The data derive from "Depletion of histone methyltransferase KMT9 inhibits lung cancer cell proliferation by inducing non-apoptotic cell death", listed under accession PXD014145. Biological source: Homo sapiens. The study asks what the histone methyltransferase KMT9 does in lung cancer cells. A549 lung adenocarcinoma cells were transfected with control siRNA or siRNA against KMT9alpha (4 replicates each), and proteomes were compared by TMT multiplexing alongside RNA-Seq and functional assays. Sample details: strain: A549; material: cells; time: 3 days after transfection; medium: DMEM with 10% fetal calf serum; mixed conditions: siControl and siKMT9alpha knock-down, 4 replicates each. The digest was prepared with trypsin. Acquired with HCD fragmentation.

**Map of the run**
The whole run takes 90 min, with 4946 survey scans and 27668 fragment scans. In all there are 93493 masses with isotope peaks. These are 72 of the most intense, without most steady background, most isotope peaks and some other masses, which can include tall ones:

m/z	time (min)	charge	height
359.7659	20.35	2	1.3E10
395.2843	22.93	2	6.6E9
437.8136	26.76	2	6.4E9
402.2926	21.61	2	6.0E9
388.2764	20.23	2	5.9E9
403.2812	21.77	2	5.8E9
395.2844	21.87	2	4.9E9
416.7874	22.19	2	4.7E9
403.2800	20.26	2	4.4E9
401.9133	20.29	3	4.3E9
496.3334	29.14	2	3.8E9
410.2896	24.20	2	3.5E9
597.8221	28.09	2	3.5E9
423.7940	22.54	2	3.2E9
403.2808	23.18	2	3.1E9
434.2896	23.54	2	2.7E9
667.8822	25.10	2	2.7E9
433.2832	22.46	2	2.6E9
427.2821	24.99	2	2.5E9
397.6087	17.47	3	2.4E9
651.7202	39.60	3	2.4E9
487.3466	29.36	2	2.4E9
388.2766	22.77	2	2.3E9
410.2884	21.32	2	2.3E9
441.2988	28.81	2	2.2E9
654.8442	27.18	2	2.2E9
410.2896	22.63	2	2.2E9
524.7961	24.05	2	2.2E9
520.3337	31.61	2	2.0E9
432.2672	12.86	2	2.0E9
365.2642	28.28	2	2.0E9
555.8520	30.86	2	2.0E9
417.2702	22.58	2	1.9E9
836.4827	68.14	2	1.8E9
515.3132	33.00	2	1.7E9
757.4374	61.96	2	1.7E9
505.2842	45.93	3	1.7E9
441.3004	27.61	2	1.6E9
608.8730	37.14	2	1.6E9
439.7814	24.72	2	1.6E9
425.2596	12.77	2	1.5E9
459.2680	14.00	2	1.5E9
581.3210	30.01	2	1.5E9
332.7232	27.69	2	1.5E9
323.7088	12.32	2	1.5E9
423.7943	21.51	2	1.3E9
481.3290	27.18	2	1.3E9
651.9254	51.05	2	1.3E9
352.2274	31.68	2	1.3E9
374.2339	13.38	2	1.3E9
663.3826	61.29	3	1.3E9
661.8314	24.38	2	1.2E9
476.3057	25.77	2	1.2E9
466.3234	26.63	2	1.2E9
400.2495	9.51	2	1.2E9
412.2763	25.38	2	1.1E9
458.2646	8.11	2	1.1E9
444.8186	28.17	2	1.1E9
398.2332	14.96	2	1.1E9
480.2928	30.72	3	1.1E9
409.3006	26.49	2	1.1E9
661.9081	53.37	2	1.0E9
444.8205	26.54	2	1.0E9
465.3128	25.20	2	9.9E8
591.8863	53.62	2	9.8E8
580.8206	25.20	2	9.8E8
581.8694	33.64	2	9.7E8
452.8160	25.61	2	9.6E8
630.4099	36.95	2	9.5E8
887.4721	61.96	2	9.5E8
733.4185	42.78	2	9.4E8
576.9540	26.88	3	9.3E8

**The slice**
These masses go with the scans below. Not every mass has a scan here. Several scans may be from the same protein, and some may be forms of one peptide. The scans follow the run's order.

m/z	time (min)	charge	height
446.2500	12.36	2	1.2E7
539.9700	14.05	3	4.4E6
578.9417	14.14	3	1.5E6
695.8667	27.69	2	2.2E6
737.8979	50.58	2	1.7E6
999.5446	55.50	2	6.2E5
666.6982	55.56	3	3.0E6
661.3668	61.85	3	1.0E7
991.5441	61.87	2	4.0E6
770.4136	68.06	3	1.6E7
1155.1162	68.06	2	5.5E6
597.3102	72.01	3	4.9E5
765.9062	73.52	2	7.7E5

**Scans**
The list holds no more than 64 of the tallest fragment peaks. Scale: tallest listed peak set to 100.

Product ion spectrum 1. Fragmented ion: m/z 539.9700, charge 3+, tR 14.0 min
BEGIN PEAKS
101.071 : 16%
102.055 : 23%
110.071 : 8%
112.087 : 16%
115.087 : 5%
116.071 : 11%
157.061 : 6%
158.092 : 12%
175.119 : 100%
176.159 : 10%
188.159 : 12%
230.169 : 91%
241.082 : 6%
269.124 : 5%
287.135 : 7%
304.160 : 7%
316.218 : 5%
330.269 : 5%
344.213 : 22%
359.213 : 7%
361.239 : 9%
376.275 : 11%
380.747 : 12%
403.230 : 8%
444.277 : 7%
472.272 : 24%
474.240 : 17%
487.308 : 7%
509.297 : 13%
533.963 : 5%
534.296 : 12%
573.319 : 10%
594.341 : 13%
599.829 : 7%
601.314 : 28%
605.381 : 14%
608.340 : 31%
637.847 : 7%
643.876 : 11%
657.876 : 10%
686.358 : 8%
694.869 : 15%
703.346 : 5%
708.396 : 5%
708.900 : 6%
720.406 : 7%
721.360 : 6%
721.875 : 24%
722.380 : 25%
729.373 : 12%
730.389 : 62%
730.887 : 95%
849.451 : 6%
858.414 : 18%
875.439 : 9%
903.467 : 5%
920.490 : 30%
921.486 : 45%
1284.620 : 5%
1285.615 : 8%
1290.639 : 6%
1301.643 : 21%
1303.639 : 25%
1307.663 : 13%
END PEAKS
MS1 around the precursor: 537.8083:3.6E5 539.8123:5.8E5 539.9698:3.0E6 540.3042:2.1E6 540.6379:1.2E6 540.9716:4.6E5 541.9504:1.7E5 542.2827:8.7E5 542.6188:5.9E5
Peptide matches: {"[+229.1629]-NQEQEK[+229.1629]VER": 0.99}
Source protein: Eukaryotic translation initiation factor 3 subunit C-like protein (EIF3CL, B5ME19) (or a close relative)
Peak assignments:
- y1, 175.119
- y2, 304.160
- y3, 403.230
- y4(2+), 380.747
- y6(2+), 509.297
- y8(2+), 637.847
- b1, 344.213
- b2, 472.272
- b3, 601.314
- b4, 729.373
- b5, 858.414
- b6(2+), 608.340
- b7(2+), 657.876
- y1-17, 158.092
- y2-17, 287.135
- b6-17(2+), 599.829
- a1, 316.218
- a2, 444.277
- a3, 573.319
- parent-18(3+), 533.963
- parent-17(3+), 534.296
- immonium Q, 101.071
- immonium E, 102.055
- immonium R-17, 112.087
- whole tag, 230.169

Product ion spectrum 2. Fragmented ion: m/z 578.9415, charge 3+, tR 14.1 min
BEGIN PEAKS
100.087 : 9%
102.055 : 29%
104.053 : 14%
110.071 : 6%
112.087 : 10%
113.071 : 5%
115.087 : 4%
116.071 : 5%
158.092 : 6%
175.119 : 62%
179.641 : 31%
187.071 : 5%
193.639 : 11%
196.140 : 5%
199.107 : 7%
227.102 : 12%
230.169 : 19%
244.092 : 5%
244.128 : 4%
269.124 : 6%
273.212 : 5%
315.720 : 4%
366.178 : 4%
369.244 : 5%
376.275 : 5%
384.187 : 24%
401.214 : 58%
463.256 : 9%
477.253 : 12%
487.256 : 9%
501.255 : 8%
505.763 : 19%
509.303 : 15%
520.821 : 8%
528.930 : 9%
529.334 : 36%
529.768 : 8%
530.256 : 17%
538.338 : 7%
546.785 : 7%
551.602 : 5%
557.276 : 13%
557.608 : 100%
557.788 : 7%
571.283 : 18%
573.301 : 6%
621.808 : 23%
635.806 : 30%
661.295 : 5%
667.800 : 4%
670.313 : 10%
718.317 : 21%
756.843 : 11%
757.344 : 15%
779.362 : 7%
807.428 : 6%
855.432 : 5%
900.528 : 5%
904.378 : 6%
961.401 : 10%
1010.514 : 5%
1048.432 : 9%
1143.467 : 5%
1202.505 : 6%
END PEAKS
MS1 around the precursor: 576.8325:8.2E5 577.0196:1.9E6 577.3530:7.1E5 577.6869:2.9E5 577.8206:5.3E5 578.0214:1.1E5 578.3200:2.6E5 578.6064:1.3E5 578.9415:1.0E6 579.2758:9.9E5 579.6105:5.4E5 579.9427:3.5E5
Peptide matches: {"[+229.1629]-RM[+15.9949]GPSGGEGMEPER": 0.98}
Source protein: LIM and SH3 domain protein 1 (LASP1, Q14847)
Peak assignments:
- y1, 175.119
- y3, 401.214
- y4, 530.256
- y5, 661.295
- y6, 718.317
- y8, 904.378
- y9, 961.401
- y10, 1048.432
- y12, 1202.505
- b1(2+), 193.639
- b11(2+), 667.800
- y1-17, 158.092
- y3-17, 384.187
- b3-17, 573.301
- b9-64, 1010.514
- parent-64(3+), 557.608
- internal GGE, 244.092
- immonium E, 102.055
- immonium M, 104.053
- immonium R-17, 112.087
- whole tag, 230.169

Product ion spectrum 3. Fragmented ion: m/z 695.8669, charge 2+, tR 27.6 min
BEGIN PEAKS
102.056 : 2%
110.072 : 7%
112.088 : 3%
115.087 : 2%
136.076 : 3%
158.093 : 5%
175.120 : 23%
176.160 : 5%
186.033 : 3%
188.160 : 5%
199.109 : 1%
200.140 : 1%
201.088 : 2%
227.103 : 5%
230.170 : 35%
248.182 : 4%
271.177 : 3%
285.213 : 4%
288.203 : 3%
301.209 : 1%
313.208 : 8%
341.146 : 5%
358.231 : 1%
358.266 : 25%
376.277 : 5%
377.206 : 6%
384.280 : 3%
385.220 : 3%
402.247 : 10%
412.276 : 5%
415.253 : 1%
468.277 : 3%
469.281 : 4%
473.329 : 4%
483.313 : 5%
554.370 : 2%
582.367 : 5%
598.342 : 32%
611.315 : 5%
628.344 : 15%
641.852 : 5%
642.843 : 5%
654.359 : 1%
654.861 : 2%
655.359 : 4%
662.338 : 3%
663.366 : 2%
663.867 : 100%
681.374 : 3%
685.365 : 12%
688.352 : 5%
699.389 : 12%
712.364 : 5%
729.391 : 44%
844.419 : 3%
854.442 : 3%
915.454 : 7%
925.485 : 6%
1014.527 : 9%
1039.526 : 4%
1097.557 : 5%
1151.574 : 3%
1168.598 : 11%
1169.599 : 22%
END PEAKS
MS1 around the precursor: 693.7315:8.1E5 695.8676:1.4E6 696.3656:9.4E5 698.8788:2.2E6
Peptide matches: {"[+229.1629]-M[+15.9949]VADTPENLR": 0.99}
Source protein: LIM and SH3 domain protein 1 (LASP1, Q14847)
Peak assignments:
- y1, 175.120
- y2, 288.203
- y3, 402.247
- y5, 628.344
- y6, 729.391
- y7, 844.419
- y8, 915.454
- y9, 1014.527
- b1, 377.206
- b4, 662.338
- y1-17, 158.093
- y2-17, 271.177
- y3-17, 385.220
- y5-17, 611.315
- y6-17, 712.364
- b2-64, 412.276
- b3-64, 483.313
- b4-64, 598.342
- b5-64, 699.389
- b7-64, 925.485
- b8-64, 1039.526
- parent-64(2+), 663.867
- internal PEN, 341.146
- immonium E, 102.056
- immonium R-17, 112.088
- whole tag, 230.170

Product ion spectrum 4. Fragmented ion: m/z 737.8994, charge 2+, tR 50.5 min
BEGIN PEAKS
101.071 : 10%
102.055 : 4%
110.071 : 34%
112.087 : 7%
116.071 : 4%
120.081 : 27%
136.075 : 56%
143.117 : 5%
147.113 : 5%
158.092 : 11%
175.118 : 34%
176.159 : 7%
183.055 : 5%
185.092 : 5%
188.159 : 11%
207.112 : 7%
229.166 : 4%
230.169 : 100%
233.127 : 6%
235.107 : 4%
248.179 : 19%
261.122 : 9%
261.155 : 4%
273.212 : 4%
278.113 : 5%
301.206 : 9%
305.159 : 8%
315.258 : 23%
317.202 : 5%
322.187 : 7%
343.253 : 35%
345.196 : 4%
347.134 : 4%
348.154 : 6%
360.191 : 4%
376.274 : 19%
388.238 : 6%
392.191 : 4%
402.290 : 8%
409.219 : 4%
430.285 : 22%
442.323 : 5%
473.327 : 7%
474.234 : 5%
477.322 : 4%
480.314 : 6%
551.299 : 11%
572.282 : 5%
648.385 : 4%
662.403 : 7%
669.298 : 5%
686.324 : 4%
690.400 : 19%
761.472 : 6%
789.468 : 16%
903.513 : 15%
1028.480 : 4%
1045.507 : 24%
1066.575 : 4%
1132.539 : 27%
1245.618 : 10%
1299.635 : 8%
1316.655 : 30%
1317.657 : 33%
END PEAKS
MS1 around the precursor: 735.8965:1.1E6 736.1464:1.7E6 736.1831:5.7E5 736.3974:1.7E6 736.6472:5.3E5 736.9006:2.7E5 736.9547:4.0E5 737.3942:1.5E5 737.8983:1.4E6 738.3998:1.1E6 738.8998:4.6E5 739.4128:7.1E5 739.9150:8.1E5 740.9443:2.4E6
Peptide matches: {"[+229.1629]-LSPYVNYSFR": 0.99}
Source protein: Neuronal cell adhesion molecule (NRCAM, Q92823)
Peak assignments:
- y1, 175.118
- y2, 322.187
- y3, 409.219
- y4, 572.282
- y5, 686.324
- y8, 1045.507
- y9, 1132.539
- b1, 343.253
- b2, 430.285
- b4, 690.400
- b5, 789.468
- b6, 903.513
- b7, 1066.575
- y1-17, 158.092
- y2-17, 305.159
- y3-17, 392.191
- y5-17, 669.298
- y8-17, 1028.480
- a1, 315.258
- a2, 402.290
- a4, 662.403
- a5, 761.472
- internal SP, 185.092
- internal SF-28, 207.112
- internal PY-28, 233.127
- internal SF, 235.107
- internal PY, 261.122
- internal NY, 278.113
- internal SPY, 348.154
- internal PYV, 360.191
- internal PYVN, 474.234
- immonium R-17, 112.087
- immonium F, 120.081
- immonium Y, 136.075
- whole tag, 230.169

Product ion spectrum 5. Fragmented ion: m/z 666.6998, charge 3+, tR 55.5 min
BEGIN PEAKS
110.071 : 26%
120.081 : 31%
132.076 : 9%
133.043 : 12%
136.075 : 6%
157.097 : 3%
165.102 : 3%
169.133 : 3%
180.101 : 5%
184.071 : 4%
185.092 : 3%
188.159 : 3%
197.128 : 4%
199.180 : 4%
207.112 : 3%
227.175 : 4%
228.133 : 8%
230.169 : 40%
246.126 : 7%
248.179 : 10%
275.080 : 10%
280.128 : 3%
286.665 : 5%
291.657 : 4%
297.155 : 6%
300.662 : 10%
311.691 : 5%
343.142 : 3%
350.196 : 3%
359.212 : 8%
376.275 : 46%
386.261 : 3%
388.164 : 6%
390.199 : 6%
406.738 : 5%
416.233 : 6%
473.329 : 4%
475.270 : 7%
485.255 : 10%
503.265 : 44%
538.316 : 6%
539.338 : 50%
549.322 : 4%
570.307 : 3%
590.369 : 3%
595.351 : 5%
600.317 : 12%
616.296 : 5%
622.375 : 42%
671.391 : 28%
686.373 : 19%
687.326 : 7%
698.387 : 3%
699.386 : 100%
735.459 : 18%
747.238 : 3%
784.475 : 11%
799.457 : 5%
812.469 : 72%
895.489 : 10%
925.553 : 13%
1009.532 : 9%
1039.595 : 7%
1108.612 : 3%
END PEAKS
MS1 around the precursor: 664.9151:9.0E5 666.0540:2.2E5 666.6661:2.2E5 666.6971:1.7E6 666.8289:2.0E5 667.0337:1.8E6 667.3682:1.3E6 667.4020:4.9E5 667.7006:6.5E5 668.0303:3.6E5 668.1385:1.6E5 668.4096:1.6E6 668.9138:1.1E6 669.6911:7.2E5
Peptide matches: {"[+229.1629]-EGSPVLLNC[+57.0215]LM[+15.9949]YK[+229.1629]": 0.99}
Source protein: Dolichyl-diphosphooligosaccharide--protein glycosyltransferase subunit STT3A (STT3A, P46977)
Peak assignments:
- y1, 376.275
- y2, 539.338
- y3, 686.373
- y4, 799.457
- b1, 359.212
- b2, 416.233
- b3, 503.265
- b4, 600.317
- b5, 699.386
- b6, 812.469
- b7, 925.553
- b8, 1039.595
- y3-64, 622.375
- y4-64, 735.459
- y5-64, 895.489
- y6-64, 1009.532
- b3-18, 485.255
- a3, 475.270
- a5, 671.391
- a6, 784.475
- internal SP-28, 157.097
- internal PV-28, 169.133
- internal SP, 185.092
- internal PV, 197.128
- internal LL-28, 199.180
- internal LL, 227.175
- internal LN, 228.133
- internal NC[+57.0215], 275.080
- internal LNC[+57.0215], 388.164
- immonium C(cam), 133.043
- immonium Y, 136.075
- whole tag, 230.169

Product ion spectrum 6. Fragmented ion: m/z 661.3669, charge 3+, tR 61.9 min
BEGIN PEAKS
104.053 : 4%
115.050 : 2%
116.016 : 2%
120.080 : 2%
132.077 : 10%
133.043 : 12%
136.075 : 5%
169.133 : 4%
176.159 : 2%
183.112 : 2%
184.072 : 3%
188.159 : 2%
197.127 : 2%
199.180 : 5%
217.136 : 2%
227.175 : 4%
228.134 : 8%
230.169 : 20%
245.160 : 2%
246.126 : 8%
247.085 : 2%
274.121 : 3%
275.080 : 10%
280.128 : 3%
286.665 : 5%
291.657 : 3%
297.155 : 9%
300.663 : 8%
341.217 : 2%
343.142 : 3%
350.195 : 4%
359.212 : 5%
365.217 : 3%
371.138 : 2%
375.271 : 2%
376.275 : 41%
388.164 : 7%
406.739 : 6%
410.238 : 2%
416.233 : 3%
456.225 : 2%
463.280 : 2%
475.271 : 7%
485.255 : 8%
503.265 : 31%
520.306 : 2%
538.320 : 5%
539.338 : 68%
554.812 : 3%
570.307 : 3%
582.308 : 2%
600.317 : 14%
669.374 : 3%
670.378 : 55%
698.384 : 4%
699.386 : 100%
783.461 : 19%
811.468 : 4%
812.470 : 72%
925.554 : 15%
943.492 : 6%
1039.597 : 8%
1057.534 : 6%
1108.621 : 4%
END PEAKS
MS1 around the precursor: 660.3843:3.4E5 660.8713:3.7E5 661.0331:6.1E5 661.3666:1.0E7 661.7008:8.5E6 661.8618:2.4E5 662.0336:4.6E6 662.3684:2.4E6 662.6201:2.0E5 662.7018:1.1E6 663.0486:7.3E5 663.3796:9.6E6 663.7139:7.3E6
Compared with scan 5, the neutral mass is about 16.00 Da lighter. Recurring here: that scan's b3, b4, b5, b6, b7, b8, y1 and y2. Moved by the same mass: that scan's y3 to 670.378, y4 to 783.461.
Peptide matches: {"[+229.1629]-EGSPVLLNC[+57.0215]LMYK[+229.1629]": 0.99}
Source protein: Dolichyl-diphosphooligosaccharide--protein glycosyltransferase subunit STT3A (STT3A, P46977)
Peak assignments:
- y1, 376.275
- y2, 539.338
- y3, 670.378
- y4, 783.461
- y5, 943.492
- y6, 1057.534
- b1, 359.212
- b2, 416.233
- b3, 503.265
- b4, 600.317
- b5, 699.386
- b6, 812.470
- b7, 925.554
- b8, 1039.597
- b3-18, 485.255
- b4-18, 582.308
- a3, 475.271
- internal PV-28, 169.133
- internal PV, 197.127
- internal LL-28, 199.180
- internal LL, 227.175
- internal LN, 228.134
- internal C[+57.0215]L-28, 246.126
- internal NC[+57.0215]-28, 247.085
- internal C[+57.0215]L, 274.121
- internal NC[+57.0215], 275.080
- internal LLN, 341.217
- internal LNC[+57.0215], 388.164
- immonium M, 104.053
- immonium C(cam), 133.043
- immonium Y, 136.075
- whole tag, 230.169

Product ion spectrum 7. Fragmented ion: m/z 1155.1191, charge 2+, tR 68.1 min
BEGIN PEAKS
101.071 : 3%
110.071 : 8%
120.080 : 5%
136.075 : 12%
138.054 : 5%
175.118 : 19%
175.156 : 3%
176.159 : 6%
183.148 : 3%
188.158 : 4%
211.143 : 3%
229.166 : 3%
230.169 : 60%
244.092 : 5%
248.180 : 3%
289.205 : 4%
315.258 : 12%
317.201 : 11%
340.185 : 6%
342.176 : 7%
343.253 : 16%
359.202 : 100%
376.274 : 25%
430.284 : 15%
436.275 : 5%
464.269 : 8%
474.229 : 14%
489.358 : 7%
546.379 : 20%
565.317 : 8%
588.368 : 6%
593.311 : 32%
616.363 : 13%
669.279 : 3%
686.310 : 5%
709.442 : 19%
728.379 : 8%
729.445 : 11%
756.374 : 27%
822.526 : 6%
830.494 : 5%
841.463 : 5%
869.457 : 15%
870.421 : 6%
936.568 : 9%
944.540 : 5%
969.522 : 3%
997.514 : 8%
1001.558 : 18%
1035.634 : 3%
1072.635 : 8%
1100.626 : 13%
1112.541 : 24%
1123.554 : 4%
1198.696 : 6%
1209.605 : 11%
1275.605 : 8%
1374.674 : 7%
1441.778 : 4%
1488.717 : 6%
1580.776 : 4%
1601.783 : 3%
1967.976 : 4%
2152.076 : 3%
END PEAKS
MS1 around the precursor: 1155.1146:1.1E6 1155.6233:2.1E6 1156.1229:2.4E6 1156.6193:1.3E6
Peptide matches: {"[+229.1629]-ISWLTNGVPIEIAPDDPSR": 0.99}
Source protein: Neuronal cell adhesion molecule (NRCAM, Q92823)
Peak assignments:
- y1, 175.118
- y3, 359.202
- y4, 474.229
- y6, 686.310
- y8, 870.421
- y11, 1209.605
- y15, 1580.776
- b1, 343.253
- b2, 430.284
- b3, 616.363
- b4, 729.445
- b5, 830.494
- b6, 944.540
- b7, 1001.558
- b8, 1100.626
- y3-17, 342.176
- y6-17, 669.279
- a1, 315.258
- a3, 588.368
- a8, 1072.635
- internal PI-28, 183.148
- internal PI, 211.143
- internal PIE, 340.185
- whole tag, 230.169

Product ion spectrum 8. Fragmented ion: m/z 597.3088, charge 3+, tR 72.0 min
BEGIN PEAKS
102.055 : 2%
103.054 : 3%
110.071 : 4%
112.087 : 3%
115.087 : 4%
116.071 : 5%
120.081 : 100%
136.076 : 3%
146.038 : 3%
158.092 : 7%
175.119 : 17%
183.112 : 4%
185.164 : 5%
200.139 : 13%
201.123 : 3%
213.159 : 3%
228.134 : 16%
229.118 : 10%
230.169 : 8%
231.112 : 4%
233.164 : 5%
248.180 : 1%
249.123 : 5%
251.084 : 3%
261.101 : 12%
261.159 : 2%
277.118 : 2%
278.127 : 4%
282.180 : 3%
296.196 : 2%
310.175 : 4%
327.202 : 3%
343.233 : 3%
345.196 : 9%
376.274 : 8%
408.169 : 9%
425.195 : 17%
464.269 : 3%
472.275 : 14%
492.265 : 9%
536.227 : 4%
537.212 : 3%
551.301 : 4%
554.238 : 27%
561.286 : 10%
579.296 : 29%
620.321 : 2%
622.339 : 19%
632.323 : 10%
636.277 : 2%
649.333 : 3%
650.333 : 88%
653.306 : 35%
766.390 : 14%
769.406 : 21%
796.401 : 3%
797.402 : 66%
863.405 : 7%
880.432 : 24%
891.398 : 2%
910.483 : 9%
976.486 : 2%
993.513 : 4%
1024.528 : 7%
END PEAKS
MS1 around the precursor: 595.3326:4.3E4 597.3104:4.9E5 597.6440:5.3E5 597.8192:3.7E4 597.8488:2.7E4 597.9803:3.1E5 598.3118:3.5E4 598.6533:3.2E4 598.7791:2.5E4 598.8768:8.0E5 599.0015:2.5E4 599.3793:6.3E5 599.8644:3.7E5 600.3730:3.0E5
Peptide matches: {"[+229.1629]-DFSAFINLVEFCR": 0.99}
Source protein: DNA-dependent protein kinase catalytic subunit (PRKDC, P78527)
Peak assignments:
- y1, 175.119
- y2, 278.127
- y3, 425.195
- y4, 554.238
- y5, 653.306
- y6, 766.390
- y7, 880.432
- y8, 993.513
- b1, 345.196
- b2, 492.265
- b3, 579.296
- b4, 650.333
- b5, 797.402
- b6, 910.483
- b7, 1024.528
- y1-17, 158.092
- y2-17, 261.101
- y3-17, 408.169
- y4-18, 536.227
- y4-17, 537.212
- y5-17, 636.277
- y7-17, 863.405
- y8-17, 976.486
- b3-18, 561.286
- b4-18, 632.323
- a2, 464.269
- a3, 551.301
- a4, 622.339
- a5, 769.406
- internal LV-28, 185.164
- internal IN-28, 200.139
- internal VE-28, 201.123
- internal LV, 213.159
- internal IN, 228.134
- internal VE, 229.118
- internal FI-28, 233.164
- internal EF-28, 249.123
- internal FC, 251.084
- internal FI, 261.159
- internal EF, 277.118
- internal NLV, 327.202
- immonium E, 102.055
- immonium R-17, 112.087
- immonium F, 120.081
- whole tag, 230.169

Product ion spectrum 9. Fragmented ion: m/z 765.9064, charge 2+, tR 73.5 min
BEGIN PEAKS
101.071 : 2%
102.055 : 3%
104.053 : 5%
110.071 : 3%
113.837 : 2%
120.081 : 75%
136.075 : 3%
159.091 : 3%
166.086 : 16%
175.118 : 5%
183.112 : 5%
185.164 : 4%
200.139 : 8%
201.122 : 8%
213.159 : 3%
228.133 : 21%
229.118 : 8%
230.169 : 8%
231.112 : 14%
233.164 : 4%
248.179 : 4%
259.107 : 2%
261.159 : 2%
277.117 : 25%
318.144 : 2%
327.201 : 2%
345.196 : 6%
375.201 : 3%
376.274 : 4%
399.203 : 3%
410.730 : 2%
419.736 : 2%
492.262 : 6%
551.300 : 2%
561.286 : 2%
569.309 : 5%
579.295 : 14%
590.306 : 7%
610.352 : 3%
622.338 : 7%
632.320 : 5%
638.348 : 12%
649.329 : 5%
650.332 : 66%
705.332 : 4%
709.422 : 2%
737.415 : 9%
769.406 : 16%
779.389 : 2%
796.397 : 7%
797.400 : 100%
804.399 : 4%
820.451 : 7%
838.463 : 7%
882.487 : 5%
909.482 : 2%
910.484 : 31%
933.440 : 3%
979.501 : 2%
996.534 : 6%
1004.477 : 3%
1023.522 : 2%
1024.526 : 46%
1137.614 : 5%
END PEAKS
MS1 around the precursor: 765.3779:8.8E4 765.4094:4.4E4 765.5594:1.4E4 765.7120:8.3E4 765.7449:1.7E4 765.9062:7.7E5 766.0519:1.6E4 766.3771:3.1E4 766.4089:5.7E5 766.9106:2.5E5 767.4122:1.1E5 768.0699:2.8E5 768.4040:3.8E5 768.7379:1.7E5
Relative to scan 8, the neutral mass is about 259.11 Da lighter. Shared peaks include scan 8's b1, b2, b3, b4, b5, b6 and b7. Moved by the same mass: that scan's y3 to 166.086 (y1 here).
Peptide matches: {"[+229.1629]-DFSAFINLVEF": 0.99}
Source protein: DNA-dependent protein kinase catalytic subunit (PRKDC, P78527)
Peak assignments:
- y1, 166.086
- b1, 345.196
- b2, 492.262
- b3, 579.295
- b4, 650.332
- b5, 797.400
- b6, 910.484
- b7, 1024.526
- b8, 1137.614
- y2-18, 277.117
- b3-18, 561.286
- b4-18, 632.320
- b5-18, 779.389
- a3, 551.300
- a4, 622.338
- a5, 769.406
- a6, 882.487
- a7, 996.534
- internal LV-28, 185.164
- internal IN-28, 200.139
- internal VE-28, 201.122
- internal LV, 213.159
- internal IN, 228.133
- internal VE, 229.118
- internal FI-28, 233.164
- internal FI, 261.159
- internal NLV, 327.201
- internal FIN, 375.201
- immonium E, 102.055
- immonium F, 120.081
- whole tag, 230.169

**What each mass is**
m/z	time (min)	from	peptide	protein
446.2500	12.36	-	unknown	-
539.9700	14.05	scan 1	[+229.1629]-NQEQEK[+229.1629]VER	EIF3CL (or a close relative)
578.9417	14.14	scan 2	[+229.1629]-RM[+15.9949]GPSGGEGMEPER	LASP1
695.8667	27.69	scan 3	[+229.1629]-M[+15.9949]VADTPENLR	LASP1
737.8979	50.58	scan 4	[+229.1629]-LSPYVNYSFR	NRCAM
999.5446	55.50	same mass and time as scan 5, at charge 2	[+229.1629]-EGSPVLLNC[+57.0215]LM[+15.9949]YK[+229.1629]	STT3A
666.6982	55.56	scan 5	[+229.1629]-EGSPVLLNC[+57.0215]LM[+15.9949]YK[+229.1629]	STT3A
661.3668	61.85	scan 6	[+229.1629]-EGSPVLLNC[+57.0215]LMYK[+229.1629]	STT3A
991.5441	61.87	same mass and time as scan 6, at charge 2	[+229.1629]-EGSPVLLNC[+57.0215]LMYK[+229.1629]	STT3A
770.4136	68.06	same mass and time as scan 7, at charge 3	[+229.1629]-ISWLTNGVPIEIAPDDPSR	NRCAM
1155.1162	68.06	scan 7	[+229.1629]-ISWLTNGVPIEIAPDDPSR	NRCAM
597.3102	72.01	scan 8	[+229.1629]-DFSAFINLVEFCR	PRKDC
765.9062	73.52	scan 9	[+229.1629]-DFSAFINLVEF	PRKDC

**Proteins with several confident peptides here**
- Scans 2 and 3: 2 peptides of LIM and SH3 domain protein 1 (LASP1, Q14847). These scans cover residues 64-73 and 130-143 of its 261 residues.
- Scans 4 and 7: 2 peptides of Neuronal cell adhesion molecule (NRCAM, Q92823). These scans cover residues 392-410 and 711-720 of its 1304 residues.
- Scans 8 and 9: 2 peptides of DNA-dependent protein kinase catalytic subunit (PRKDC, P78527). These scans cover residues 619-631 of its 4128 residues.